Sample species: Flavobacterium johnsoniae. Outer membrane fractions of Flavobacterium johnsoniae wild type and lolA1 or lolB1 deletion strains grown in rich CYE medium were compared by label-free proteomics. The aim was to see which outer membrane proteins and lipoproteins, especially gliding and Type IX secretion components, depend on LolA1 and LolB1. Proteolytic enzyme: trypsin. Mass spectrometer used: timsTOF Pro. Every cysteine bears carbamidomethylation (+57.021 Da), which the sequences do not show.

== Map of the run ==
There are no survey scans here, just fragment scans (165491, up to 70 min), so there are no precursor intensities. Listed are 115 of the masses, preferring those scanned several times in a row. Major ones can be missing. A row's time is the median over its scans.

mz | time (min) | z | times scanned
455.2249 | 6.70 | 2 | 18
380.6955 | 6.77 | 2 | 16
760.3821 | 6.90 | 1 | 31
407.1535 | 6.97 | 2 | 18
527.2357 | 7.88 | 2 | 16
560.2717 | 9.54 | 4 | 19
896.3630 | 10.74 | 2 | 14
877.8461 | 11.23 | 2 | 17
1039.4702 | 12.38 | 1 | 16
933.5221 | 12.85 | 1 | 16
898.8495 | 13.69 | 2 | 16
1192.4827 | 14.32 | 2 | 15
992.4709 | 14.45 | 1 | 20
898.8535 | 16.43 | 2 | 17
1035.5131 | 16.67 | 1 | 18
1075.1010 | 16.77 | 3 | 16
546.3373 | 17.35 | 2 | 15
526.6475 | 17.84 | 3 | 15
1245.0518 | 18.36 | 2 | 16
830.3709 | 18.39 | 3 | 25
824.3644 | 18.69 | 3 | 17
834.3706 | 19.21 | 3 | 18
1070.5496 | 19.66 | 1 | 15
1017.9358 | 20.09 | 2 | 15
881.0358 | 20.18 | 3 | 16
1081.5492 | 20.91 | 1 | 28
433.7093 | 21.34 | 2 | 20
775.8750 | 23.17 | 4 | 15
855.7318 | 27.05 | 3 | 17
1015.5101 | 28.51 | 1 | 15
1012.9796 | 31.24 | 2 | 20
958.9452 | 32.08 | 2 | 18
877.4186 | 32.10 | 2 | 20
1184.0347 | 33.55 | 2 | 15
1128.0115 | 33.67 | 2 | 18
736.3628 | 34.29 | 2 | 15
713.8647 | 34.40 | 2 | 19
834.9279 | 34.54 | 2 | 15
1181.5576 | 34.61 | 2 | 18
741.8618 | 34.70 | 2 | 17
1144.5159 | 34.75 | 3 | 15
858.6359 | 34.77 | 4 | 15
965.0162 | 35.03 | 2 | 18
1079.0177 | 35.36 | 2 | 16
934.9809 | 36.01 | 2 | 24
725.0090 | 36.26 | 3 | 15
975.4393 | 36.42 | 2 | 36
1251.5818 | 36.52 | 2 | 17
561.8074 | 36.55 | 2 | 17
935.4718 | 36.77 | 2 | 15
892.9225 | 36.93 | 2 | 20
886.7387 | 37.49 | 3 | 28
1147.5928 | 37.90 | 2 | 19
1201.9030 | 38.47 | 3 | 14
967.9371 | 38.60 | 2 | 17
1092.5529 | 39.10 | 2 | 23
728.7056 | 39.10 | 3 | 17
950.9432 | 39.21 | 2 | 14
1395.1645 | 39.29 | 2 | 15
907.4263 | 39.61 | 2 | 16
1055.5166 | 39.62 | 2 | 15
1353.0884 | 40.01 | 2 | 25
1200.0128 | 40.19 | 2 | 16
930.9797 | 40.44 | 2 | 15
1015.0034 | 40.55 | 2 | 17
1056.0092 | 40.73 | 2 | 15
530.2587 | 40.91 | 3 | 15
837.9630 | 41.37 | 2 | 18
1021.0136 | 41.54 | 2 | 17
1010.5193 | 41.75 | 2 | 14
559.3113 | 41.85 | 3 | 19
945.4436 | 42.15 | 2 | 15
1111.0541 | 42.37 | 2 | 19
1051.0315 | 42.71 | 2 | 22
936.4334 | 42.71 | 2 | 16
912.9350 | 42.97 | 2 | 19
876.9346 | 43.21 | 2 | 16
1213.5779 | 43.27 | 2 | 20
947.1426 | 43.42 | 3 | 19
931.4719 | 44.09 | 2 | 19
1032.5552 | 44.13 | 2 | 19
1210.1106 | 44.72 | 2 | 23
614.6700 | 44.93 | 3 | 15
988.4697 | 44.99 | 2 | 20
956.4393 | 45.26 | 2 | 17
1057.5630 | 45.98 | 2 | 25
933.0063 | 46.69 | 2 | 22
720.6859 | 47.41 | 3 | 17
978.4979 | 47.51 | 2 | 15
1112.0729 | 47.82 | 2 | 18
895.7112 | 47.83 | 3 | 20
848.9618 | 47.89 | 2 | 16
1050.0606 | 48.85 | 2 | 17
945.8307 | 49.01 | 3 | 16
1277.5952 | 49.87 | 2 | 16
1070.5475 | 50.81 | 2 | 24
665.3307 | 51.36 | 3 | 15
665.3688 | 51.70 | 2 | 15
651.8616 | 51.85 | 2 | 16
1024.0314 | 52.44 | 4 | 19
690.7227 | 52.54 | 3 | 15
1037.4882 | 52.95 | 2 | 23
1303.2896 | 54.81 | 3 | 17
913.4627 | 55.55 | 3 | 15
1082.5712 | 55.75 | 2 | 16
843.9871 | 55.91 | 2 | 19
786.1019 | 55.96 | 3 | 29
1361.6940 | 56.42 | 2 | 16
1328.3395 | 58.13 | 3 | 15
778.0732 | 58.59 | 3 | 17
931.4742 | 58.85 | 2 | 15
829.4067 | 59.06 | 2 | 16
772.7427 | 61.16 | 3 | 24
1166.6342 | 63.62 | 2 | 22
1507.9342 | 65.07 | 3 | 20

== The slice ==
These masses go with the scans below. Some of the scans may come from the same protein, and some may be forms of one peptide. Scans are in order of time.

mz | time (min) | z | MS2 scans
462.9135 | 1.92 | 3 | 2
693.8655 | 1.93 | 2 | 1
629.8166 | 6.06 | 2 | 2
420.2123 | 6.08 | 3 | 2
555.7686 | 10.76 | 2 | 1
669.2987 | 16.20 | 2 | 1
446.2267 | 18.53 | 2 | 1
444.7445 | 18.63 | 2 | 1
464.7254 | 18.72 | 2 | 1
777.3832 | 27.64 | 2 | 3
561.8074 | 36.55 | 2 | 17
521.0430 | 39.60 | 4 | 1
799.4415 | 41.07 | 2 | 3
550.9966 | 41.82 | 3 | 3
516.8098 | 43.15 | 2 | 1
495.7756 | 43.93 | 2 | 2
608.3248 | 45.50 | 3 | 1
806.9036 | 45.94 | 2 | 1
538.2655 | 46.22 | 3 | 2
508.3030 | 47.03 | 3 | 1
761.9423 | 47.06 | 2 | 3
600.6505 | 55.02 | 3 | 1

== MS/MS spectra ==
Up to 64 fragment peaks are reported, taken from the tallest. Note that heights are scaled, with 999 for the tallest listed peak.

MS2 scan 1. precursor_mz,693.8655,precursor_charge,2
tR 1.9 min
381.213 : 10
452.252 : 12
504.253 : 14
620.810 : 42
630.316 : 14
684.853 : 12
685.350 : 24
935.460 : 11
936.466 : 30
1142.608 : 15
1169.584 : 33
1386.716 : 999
Sequences that fit: {"KRPEESAHAYAK": "90%"}
Protein: Ferrochelatase (hemH, A5FLE0)
Annotated peaks: 381.213 y3, 452.252 y4, 620.810 b11 2+, 684.853 p-H2O 2+, 685.350 p-NH3 2+, 935.460 b8, 1169.584 b10, 1386.716 p

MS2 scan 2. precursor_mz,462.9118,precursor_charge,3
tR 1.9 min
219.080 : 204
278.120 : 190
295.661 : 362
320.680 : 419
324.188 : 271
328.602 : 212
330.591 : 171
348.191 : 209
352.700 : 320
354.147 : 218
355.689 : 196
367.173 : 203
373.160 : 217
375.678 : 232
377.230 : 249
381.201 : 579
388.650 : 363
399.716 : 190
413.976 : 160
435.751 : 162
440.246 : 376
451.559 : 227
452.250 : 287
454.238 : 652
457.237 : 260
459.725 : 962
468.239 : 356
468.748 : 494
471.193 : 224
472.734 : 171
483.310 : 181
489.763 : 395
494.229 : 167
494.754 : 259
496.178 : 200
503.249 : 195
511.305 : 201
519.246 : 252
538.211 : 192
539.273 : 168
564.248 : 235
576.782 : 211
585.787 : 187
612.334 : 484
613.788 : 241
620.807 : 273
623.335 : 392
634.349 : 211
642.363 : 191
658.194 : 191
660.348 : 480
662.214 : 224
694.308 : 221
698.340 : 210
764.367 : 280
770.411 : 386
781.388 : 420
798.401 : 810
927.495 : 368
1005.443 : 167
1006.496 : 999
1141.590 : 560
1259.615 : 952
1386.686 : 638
Sequences that fit: {"KRPEESAHAYAK": "98%"}
Protein: Ferrochelatase (hemH, A5FLE0)
Annotated peaks: 320.680 b5 2+, 367.173 internal-SAHA, 399.716 b7 2+, 452.250 y4, 457.237 p-NH3 3+, 459.725 b8-NH3 2+, 468.239 b8 2+, 494.229 y9-H2O 2+, 494.754 b9-H2O 2+, 511.305 b4, 576.782 b10-NH3 2+, 620.807 b11 2+, 660.348 y6, 781.388 b7-NH3, 798.401 b7, 1006.496 b9

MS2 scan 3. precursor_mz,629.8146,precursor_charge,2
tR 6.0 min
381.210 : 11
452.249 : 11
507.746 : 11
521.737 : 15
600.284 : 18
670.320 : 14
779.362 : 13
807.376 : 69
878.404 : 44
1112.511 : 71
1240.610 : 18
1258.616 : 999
Against scan 1, the neutral mass is about 128.10 Da lighter. Recurring here: scan 1's y3 and y4. Shifted by that mass: that scan's b8 to 807.376 (b7 here).
Sequences that fit: {"RPEESAHAYAK": "90%"}
Protein: Ferrochelatase (hemH, A5FLE0)
Annotated peaks: 381.210 y3, 452.249 y4, 670.320 b6, 807.376 b7, 878.404 b8, 1112.511 b10, 1258.616 p

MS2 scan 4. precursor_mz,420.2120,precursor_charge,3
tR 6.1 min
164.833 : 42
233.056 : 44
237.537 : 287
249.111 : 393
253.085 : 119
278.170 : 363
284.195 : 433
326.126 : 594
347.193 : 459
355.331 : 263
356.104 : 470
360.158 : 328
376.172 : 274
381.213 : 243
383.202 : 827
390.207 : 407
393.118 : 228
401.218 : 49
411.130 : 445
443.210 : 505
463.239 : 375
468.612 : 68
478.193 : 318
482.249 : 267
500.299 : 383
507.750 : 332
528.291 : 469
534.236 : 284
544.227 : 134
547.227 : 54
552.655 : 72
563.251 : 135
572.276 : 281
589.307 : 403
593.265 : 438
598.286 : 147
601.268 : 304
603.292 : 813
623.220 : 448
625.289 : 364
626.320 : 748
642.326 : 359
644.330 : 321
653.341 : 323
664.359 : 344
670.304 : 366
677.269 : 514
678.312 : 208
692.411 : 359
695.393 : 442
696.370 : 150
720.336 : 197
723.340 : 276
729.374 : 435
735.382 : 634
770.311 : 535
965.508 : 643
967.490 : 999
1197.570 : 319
Sequences that fit: {"RPEESAHAYAK": "85%"}
Protein: Ferrochelatase (hemH, A5FLE0)
Annotated peaks: 381.213 y3, 383.202 b3, 572.276 y5-NH3, 589.307 y5, 670.304 b6, 729.374 y7-H2O

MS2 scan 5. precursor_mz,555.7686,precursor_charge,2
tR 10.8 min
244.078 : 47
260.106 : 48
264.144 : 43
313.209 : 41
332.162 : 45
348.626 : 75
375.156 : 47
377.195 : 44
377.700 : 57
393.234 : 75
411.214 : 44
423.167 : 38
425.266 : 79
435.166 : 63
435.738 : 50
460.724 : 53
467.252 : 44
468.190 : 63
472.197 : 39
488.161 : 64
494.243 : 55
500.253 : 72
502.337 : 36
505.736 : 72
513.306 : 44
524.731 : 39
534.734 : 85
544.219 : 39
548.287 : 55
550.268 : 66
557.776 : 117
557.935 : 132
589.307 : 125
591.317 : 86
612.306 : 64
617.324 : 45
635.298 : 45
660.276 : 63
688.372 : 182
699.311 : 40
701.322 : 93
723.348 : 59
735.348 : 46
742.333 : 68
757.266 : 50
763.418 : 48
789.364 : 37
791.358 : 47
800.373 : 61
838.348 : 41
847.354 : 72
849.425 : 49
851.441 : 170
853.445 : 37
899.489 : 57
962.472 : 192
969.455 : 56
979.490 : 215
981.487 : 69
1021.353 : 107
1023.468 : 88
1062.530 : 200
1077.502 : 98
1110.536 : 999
Sequences that fit: {"MQYVGNDRK": "99%"}
Protein: Non-specific serine/threonine protein kinase (Fjoh_1760, A5FJ22)
Annotated peaks: 260.106 b2, 423.167 b3, 589.307 y5, 688.372 y6, 851.441 y7, 962.472 y8-NH3, 979.490 y8, 1110.536 p

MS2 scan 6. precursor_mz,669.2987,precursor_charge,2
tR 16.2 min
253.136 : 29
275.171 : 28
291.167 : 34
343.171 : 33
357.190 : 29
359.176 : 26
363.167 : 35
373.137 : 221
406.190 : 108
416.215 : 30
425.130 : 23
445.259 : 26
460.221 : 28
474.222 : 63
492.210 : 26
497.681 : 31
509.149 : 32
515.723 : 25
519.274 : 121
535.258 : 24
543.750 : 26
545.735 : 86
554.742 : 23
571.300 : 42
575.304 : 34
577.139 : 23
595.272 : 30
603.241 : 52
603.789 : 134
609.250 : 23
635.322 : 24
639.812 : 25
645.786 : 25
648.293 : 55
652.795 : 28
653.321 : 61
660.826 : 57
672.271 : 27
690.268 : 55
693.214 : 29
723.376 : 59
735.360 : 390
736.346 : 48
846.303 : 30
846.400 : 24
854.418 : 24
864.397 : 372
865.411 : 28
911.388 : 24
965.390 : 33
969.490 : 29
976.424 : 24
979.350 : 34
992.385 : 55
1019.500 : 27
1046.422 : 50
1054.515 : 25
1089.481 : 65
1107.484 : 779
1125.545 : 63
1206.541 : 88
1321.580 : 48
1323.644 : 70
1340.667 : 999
Sequences that fit: {"MVDQESEIDSGK": "99%"}
Protein: Non-specific serine/threonine protein kinase (Fjoh_1760, A5FJ22)
Annotated peaks: 291.167 y3, 359.176 y7-H2O 2+, 373.137 internal-DQE, 406.190 y4, 519.274 y5, 545.735 y10-NH3 2+, 595.272 y11-NH3 2+, 603.241 b5, 603.789 y11 2+, 672.271 b6-H2O, 690.268 b6, 735.360 y7, 846.400 y8-H2O, 864.397 y8, 1089.481 y10-H2O, 1107.484 y10, 1206.541 y11

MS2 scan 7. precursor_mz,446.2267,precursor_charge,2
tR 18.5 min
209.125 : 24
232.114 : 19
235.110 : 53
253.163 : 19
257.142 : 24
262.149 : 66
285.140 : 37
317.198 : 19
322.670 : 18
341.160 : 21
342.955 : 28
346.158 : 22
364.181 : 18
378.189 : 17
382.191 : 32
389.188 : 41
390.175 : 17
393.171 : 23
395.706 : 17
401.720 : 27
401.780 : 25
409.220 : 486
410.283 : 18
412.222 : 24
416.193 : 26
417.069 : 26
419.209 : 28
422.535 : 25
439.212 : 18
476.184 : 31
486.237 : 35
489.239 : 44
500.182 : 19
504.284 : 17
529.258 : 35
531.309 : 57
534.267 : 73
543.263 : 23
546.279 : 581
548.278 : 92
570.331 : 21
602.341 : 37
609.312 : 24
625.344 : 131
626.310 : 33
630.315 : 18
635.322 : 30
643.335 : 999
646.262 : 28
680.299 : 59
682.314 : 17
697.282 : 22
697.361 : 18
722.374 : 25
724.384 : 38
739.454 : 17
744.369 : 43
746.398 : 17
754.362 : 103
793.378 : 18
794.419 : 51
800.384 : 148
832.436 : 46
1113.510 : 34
Sequences that fit: {"FTPHFSR": "99%"}
Protein: Non-specific serine/threonine protein kinase (Fjoh_1760, A5FJ22)
Annotated peaks: 235.110 internal-FS, 262.149 y2, 364.181 y6-NH3 2+, 382.191 internal-PHF, 409.220 y3, 529.258 y4-NH3, 546.279 y4, 626.310 y5-NH3, 630.315 b5, 643.335 y5, 744.369 y6

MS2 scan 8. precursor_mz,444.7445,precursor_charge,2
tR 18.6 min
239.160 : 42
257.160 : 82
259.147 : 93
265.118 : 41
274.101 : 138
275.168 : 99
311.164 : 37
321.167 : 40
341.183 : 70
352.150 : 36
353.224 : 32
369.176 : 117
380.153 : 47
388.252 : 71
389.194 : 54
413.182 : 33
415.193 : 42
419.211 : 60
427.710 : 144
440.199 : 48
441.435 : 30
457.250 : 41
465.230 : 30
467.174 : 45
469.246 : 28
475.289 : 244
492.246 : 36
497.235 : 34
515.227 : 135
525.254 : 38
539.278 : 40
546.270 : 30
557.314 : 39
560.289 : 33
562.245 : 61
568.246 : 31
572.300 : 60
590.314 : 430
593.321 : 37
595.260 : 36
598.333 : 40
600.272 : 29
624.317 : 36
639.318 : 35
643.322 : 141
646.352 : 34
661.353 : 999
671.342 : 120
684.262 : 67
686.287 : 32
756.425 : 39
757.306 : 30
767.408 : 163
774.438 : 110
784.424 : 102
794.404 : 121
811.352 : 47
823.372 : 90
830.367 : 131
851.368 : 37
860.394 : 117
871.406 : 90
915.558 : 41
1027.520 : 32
Sequences that fit: {"NLADSIQK": "99%"}
Protein: Ferrochelatase (hemH, A5FLE0)
Annotated peaks: 257.160 y2-H2O, 274.101 internal-ADS, 275.168 y2, 388.252 y3, 475.289 y4, 572.300 y5-H2O, 590.314 y5, 661.353 y6, 756.425 y7-H2O, 774.438 y7

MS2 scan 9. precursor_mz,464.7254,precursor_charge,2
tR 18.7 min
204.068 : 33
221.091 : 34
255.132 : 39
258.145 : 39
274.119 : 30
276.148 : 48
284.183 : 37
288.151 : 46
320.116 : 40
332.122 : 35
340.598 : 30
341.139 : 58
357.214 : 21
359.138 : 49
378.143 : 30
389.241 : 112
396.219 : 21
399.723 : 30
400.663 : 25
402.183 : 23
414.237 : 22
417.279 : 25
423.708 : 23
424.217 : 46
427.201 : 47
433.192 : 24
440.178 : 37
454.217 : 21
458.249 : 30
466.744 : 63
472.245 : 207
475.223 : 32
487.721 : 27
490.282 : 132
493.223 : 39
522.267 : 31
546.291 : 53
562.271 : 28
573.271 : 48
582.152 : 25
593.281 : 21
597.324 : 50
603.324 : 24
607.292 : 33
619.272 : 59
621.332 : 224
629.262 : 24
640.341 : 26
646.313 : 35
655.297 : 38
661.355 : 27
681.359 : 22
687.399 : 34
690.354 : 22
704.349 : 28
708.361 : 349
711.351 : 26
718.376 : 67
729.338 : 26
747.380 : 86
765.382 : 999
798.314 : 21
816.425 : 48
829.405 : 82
Sequences that fit: {"YGSMTIEK": "99%"}
Protein: Ferrochelatase (hemH, A5FLE0)
Annotated peaks: 221.091 b2, 258.145 y2-H2O, 389.241 y3, 475.223 internal-MTIE, 490.282 y4, 603.324 y5-H2O, 621.332 y5, 690.354 y6-H2O, 708.361 y6, 747.380 y7-H2O, 765.382 y7

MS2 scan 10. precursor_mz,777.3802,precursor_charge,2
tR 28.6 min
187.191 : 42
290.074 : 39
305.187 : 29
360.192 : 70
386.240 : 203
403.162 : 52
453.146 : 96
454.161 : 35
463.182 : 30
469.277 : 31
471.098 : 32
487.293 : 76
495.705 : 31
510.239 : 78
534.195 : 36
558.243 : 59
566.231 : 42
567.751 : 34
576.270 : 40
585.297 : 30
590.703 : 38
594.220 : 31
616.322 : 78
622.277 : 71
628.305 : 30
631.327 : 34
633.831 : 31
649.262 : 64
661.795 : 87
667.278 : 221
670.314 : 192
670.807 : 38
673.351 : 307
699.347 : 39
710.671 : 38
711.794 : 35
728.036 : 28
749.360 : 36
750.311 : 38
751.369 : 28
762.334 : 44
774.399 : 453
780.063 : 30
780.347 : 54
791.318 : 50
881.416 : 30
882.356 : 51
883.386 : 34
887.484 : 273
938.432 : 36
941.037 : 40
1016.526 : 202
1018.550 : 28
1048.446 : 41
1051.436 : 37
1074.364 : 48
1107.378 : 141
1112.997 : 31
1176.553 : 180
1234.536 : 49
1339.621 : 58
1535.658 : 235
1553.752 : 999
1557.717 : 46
Sequences that fit: {"ITYCEITGETPAAK": "99%"}
Protein: Non-specific serine/threonine protein kinase (Fjoh_1760, A5FJ22)
Annotated peaks: 360.192 b3-H2O, 386.240 y4, 403.162 internal-CEI, 453.146 internal-YCE, 469.277 y5-H2O, 487.293 y5, 566.231 internal-YCEI, 616.322 y6, 649.262 b5-H2O, 661.795 y12-NH3 2+, 667.278 b5, 670.314 y12 2+, 673.351 y7, 774.399 y8, 881.416 b7, 887.484 y9, 938.432 b8, 1016.526 y10, 1176.553 y11, 1339.621 y12, 1553.752 p

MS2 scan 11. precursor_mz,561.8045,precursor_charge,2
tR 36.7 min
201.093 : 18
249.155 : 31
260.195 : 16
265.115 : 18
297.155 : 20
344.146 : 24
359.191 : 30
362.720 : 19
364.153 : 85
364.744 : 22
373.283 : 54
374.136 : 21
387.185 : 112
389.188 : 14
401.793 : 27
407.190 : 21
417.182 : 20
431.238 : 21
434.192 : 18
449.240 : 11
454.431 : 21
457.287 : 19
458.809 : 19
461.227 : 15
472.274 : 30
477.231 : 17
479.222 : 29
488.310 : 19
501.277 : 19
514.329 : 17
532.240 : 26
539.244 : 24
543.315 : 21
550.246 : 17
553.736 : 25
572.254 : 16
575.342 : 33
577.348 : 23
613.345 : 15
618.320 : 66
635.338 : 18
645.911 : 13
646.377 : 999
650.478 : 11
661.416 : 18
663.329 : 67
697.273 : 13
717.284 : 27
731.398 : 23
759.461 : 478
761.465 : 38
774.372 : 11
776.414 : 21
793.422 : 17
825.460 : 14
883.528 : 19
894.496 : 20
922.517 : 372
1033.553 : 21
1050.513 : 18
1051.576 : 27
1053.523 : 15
Sequences that fit: {"AEYIASDLLK": "99%"}
Protein: Non-specific serine/threonine protein kinase (Fjoh_1760, A5FJ22)
Annotated peaks: 260.195 y2, 364.153 b3, 373.283 y3, 387.185 internal-IASD, 449.240 a4, 477.231 b4, 488.310 y4, 575.342 y5, 646.377 y6, 759.461 y7, 922.517 y8, 1033.553 y9-H2O, 1051.576 y9

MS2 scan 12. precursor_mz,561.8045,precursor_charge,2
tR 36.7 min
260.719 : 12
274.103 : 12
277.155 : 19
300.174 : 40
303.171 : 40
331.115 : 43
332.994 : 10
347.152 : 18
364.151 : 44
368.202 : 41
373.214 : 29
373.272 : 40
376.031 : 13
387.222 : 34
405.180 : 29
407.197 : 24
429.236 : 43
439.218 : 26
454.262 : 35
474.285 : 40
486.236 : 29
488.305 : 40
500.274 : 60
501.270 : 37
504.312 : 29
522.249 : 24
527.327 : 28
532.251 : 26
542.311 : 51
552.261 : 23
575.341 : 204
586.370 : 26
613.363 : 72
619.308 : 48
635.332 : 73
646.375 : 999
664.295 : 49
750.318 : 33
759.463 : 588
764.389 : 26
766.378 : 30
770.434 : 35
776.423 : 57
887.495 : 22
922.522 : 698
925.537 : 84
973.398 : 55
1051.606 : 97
Same precursor as scan 11 and at about the same time. Recurring here: that scan's b3, y4, y5, y6, y7 and y8.
Sequences that fit: {"AEYIASDLLK": "99%"}
Protein: Non-specific serine/threonine protein kinase (Fjoh_1760, A5FJ22)
Annotated peaks: 274.103 internal-ASD, 277.155 internal-YI, 364.151 b3, 429.236 internal-SDLL, 488.305 y4, 575.341 y5, 646.375 y6, 750.318 b7, 759.463 y7, 922.522 y8

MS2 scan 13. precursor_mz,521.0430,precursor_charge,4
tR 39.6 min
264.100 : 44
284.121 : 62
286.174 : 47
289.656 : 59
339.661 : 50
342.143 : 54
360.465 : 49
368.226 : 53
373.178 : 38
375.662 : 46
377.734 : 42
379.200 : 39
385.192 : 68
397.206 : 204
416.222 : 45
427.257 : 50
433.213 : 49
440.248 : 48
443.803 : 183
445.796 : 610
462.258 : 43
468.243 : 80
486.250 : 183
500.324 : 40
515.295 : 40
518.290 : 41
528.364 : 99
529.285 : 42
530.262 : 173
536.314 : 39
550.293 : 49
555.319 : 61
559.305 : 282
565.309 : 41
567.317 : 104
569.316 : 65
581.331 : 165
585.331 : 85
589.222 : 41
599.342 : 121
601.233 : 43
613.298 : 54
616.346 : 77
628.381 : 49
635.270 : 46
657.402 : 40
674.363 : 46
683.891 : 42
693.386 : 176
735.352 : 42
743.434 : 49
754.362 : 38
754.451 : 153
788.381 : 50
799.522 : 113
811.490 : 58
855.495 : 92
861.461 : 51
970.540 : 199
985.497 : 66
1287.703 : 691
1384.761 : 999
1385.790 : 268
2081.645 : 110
Sequences that fit: none found
Some peaks fit a peptide that may have been co-isolated: IAELTAVPGIFDTPEKPKR (4+, m/z 521.30): 427.257 b4, 528.364 y4, 599.342 b6, 657.402 y5, 1287.703 y11, 1384.761 y12

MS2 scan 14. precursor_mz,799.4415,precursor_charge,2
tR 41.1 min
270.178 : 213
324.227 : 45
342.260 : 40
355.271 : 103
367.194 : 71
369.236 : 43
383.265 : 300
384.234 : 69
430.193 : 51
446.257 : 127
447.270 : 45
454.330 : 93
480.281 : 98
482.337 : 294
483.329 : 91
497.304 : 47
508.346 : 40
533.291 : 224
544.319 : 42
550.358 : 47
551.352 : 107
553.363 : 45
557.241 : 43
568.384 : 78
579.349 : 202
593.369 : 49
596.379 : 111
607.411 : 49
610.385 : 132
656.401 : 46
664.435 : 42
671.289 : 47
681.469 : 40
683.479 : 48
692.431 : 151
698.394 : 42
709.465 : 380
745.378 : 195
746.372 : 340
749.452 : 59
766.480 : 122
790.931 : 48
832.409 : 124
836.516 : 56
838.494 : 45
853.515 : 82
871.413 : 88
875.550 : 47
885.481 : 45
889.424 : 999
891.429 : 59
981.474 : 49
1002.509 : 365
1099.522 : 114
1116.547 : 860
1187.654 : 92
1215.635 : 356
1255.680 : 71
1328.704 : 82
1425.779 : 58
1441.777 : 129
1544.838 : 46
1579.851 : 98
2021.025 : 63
Sequences that fit: {"GVLLVNLGSPDSPTTK": "99%"}
Protein: Ferrochelatase (hemH, A5FLE0)
Annotated peaks: 270.178 b3, 355.271 a4, 383.265 b4, 446.257 y4, 482.337 b5, 533.291 y5, 568.384 a6, 579.349 b6-NH3, 596.379 b6, 681.469 a7, 692.431 b7-NH3, 709.465 b7, 745.378 y7, 749.452 b8-NH3, 766.480 b8, 790.931 p-NH3 2+, 832.409 y8, 853.515 b9, 871.413 y9-H2O, 889.424 y9, 1002.509 y10, 1099.522 y11-NH3, 1116.547 y11, 1215.635 y12, 1328.704 y13, 1441.777 y14

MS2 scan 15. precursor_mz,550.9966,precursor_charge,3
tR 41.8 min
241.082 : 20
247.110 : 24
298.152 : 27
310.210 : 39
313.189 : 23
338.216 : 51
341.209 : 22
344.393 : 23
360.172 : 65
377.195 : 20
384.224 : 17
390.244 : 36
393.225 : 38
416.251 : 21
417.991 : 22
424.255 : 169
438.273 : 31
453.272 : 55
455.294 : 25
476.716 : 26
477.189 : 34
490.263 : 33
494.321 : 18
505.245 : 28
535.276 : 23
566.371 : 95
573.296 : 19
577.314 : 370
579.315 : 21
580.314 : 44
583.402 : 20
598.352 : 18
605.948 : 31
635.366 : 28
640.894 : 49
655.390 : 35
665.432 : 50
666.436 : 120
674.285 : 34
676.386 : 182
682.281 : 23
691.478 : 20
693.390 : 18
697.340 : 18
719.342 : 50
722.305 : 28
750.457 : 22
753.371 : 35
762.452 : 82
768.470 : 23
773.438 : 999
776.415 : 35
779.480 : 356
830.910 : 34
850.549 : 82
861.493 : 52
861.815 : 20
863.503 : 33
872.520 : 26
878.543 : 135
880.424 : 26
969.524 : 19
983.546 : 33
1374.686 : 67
Sequences that fit: {"KVQPLVNVPVSLAMR": "99%"}
Protein: Ferrochelatase (hemH, A5FLE0)
Annotated peaks: 313.189 internal-VNV, 338.216 b3-H2O, 360.172 y3-NH3, 377.195 y3, 390.244 b7 2+, 424.255 internal-PLVN, 438.273 internal-VQPL, 566.371 b5, 577.314 y5, 665.432 b6, 676.386 y6, 762.452 b7-NH3, 773.438 y7, 779.480 b7, 850.549 a8, 878.543 b8, 969.524 y9-NH3

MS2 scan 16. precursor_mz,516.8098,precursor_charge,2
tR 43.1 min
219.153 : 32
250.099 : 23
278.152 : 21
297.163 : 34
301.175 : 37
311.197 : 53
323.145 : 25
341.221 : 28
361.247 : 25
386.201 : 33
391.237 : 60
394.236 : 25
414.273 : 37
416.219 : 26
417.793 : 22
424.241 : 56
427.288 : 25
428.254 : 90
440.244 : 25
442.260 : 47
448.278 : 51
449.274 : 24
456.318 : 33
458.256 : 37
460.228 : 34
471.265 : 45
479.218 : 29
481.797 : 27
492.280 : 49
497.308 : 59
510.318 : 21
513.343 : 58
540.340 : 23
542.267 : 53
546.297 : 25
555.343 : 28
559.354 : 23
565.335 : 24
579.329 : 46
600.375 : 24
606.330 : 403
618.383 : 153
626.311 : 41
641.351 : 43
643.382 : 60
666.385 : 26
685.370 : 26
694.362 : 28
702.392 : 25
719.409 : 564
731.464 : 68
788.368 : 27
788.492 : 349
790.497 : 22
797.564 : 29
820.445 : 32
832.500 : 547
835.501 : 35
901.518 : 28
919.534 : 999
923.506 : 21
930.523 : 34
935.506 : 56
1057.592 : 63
Sequences that fit: {"ISIINTLMK": "99%"}
Protein: Non-specific serine/threonine protein kinase (Fjoh_1760, A5FJ22)
Annotated peaks: 278.152 y2, 391.237 y3, 427.288 b4, 492.280 y4, 606.330 y5, 702.392 y6-NH3, 719.409 y6, 832.500 y7, 901.518 y8-H2O, 919.534 y8

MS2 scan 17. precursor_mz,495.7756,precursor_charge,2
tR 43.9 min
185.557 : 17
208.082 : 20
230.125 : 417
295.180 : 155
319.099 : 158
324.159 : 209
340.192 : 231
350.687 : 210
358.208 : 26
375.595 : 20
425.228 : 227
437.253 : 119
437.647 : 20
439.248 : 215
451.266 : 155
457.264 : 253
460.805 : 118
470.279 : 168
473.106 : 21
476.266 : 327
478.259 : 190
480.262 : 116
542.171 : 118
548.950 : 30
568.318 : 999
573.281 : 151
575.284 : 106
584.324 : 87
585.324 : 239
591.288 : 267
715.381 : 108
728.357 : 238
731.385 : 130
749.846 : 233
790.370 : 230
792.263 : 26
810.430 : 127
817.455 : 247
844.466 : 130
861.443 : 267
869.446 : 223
Sequences that fit: unknown

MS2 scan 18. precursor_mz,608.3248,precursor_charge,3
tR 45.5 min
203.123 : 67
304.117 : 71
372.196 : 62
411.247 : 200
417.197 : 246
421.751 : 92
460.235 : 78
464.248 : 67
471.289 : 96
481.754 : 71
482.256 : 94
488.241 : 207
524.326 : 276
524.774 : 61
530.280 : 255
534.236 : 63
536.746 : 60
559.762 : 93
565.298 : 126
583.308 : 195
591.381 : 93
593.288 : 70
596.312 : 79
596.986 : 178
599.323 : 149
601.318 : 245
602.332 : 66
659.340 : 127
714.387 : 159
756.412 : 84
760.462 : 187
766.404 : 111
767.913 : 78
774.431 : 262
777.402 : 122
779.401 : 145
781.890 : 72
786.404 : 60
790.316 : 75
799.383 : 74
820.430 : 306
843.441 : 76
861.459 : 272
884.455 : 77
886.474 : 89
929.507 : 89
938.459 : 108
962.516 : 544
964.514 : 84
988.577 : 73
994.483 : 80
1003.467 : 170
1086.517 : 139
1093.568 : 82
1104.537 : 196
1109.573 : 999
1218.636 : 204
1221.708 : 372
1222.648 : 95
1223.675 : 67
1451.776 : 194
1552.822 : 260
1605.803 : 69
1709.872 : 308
Sequences that fit: {"LASTDLIFTSYSIVHR": "99%"}
Protein: Non-specific serine/threonine protein kinase (Fjoh_1760, A5FJ22)
Annotated peaks: 411.247 y3, 417.197 internal-STDL, 460.235 a5, 481.754 y8 2+, 488.241 b5, 524.326 y4, 583.308 b6-H2O, 601.318 b6, 602.332 p-H2O 3+, 756.412 y6-H2O, 767.913 y13-NH3 2+, 774.431 y6, 843.441 y7-H2O, 861.459 b8, 962.516 b9, 1109.573 y9, 1222.648 y10, 1709.872 y15

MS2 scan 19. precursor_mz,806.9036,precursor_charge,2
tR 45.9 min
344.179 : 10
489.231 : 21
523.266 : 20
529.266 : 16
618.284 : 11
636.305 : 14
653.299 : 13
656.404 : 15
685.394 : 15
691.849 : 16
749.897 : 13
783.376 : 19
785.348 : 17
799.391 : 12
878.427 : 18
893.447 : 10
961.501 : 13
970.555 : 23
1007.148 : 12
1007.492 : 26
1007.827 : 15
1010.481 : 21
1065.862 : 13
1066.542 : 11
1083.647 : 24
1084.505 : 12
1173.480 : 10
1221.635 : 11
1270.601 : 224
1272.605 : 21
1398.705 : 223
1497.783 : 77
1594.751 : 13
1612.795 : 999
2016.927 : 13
Sequences that fit: {"DVKPYLDEFLMDK": "90%"}
Protein: Ferrochelatase (hemH, A5FLE0)
Annotated peaks: 489.231 y4-NH3, 636.305 y5-NH3, 1010.481 y8, 1270.601 y10, 1398.705 y11, 1497.783 y12, 1612.795 p

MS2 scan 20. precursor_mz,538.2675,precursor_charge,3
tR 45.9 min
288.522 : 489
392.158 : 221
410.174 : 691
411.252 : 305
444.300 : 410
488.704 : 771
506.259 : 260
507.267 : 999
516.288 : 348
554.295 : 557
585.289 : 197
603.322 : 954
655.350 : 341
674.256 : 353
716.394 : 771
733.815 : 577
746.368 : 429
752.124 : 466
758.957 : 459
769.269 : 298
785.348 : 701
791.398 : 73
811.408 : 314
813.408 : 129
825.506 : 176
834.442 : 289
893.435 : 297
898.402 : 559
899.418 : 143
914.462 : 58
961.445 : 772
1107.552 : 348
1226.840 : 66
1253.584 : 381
Sequences that fit: {"DVKPYLDEFLMDK": "90%"}
Protein: Ferrochelatase (hemH, A5FLE0)
Annotated peaks: 506.259 y4, 603.322 b5, 716.394 b6, 813.408 b7-H2O, 1107.552 b9, 1253.584 y10-NH3

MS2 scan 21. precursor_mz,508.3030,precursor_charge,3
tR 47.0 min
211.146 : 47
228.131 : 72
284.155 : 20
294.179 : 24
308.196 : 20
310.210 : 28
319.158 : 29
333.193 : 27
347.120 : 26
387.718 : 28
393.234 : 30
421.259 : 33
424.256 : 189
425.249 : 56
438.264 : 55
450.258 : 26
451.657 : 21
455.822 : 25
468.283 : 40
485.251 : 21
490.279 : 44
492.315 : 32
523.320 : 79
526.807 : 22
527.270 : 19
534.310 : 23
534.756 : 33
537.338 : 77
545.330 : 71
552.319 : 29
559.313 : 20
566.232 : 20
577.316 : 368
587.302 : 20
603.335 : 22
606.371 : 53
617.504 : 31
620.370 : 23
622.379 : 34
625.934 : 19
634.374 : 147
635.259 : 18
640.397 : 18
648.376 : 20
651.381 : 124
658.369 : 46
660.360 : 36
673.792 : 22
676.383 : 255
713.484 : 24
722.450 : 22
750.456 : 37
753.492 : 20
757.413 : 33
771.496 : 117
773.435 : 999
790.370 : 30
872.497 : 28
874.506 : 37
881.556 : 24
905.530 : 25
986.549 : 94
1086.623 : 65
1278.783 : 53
Relative to scan 15, the neutral mass is about 128.08 Da lighter. Shared peaks include that scan's y5, y6 and y7. Shifted by that mass: that scan's b6 to 537.338 (b5 here), b8 to 750.456 (b7 here).
Sequences that fit: {"VQPLVNVPVSLAMR": "90%"}
Protein: Ferrochelatase (hemH, A5FLE0)
Annotated peaks: 228.131 b2, 310.210 internal-PLV, 424.256 internal-PLVN, 438.264 b4, 468.283 internal-PVSLA, 490.279 y4, 523.320 internal-PLVNV, 534.310 y10-H2O 2+, 537.338 b5, 559.313 y5-H2O, 577.316 y5, 648.376 y12 2+, 651.381 b6, 658.369 y6-H2O, 676.383 y6, 722.450 a7, 750.456 b7, 773.435 y7, 872.497 y8, 986.549 y9

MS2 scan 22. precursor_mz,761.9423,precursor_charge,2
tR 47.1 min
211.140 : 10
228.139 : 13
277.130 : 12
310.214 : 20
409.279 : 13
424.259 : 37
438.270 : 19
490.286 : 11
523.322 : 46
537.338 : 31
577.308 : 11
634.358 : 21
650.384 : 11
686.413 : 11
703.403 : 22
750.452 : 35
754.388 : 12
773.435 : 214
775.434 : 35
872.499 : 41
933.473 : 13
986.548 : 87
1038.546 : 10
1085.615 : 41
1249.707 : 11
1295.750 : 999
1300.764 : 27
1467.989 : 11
Same neutral mass as scan 21, at another charge and at about the same time. Recurring here: scan 21's b4, b5, b7, y4, y5, y7, y8 and y9.
Sequences that fit: {"VQPLVNVPVSLAMR": "99%"}
Protein: Ferrochelatase (hemH, A5FLE0)
Annotated peaks: 310.214 internal-PLV, 424.259 internal-PLVN, 438.270 b4, 490.286 y4, 523.322 internal-PLVNV, 537.338 b5, 577.308 y5, 634.358 b6-NH3, 703.403 y13-H2O 2+, 750.452 b7, 773.435 y7, 872.499 y8, 986.548 y9, 1085.615 y10, 1295.750 y12

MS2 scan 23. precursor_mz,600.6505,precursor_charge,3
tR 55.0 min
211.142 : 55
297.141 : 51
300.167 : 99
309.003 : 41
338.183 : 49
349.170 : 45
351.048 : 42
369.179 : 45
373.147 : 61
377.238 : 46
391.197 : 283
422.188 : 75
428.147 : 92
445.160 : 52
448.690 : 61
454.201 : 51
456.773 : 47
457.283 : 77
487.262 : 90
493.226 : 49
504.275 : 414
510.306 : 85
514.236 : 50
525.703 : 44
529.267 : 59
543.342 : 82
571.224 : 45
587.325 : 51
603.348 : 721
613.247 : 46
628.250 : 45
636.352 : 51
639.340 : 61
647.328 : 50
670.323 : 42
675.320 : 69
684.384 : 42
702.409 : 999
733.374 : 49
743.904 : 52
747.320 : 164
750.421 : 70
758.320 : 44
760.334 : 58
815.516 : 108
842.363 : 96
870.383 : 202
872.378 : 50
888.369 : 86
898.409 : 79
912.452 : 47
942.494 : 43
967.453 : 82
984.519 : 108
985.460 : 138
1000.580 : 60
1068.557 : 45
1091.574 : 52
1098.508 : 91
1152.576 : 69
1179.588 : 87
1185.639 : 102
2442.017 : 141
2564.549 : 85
Sequences that fit: {"IWWEEGSPLVVLSER": "99%"}
Protein: Ferrochelatase (hemH, A5FLE0)
Annotated peaks: 211.142 internal-PL, 300.167 b2, 391.197 y3, 456.773 y8 2+, 504.275 y4, 603.348 y5, 702.409 y6, 870.383 b7-H2O, 888.369 b7, 985.460 b8, 1098.508 b9, 1179.588 b10-H2O, 1185.639 y11

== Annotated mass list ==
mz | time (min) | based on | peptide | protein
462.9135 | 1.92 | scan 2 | KRPEESAHAYAK | hemH
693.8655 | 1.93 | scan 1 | KRPEESAHAYAK | hemH
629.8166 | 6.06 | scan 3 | RPEESAHAYAK | hemH
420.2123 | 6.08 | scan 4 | RPEESAHAYAK | hemH
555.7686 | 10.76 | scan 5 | MQYVGNDRK | Non-specific serine/threonine protein kinase (A5FJ22)
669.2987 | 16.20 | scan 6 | MVDQESEIDSGK | Non-specific serine/threonine protein kinase (A5FJ22)
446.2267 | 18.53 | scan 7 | FTPHFSR | Non-specific serine/threonine protein kinase (A5FJ22)
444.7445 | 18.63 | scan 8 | NLADSIQK | hemH
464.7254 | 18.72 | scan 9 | YGSMTIEK | hemH
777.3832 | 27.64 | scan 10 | ITYCEITGETPAAK | Non-specific serine/threonine protein kinase (A5FJ22)
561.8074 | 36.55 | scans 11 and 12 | AEYIASDLLK | Non-specific serine/threonine protein kinase (A5FJ22)
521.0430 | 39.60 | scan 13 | unknown | -
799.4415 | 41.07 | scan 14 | GVLLVNLGSPDSPTTK | hemH
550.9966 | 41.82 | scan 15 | KVQPLVNVPVSLAMR | hemH
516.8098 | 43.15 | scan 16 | ISIINTLMK | Non-specific serine/threonine protein kinase (A5FJ22)
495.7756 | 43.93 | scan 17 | unknown | -
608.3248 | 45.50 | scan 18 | LASTDLIFTSYSIVHR | Non-specific serine/threonine protein kinase (A5FJ22)
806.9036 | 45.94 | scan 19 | DVKPYLDEFLMDK | hemH
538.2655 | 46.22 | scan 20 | DVKPYLDEFLMDK | hemH
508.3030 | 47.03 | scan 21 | VQPLVNVPVSLAMR | hemH
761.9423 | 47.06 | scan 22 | VQPLVNVPVSLAMR | hemH
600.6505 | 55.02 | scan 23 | IWWEEGSPLVVLSER | hemH

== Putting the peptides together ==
- Scans 1, 2, 3, 4, 8, 9, 14, 15, 19, 20, 21, 22 and 23: 9 peptides of Ferrochelatase (hemH, A5FLE0). These scans cover residues 3-31, 52-78, 82-104 and 166-173 of its 337 residues.
- Scans 5, 6, 7, 10, 11, 12, 16 and 18: 7 peptides of Non-specific serine/threonine protein kinase (Fjoh_1760, A5FJ22). These scans cover residues 478-487, 580-595, 601-616, 771-779, 789-800 and 840-853 of its 966 residues.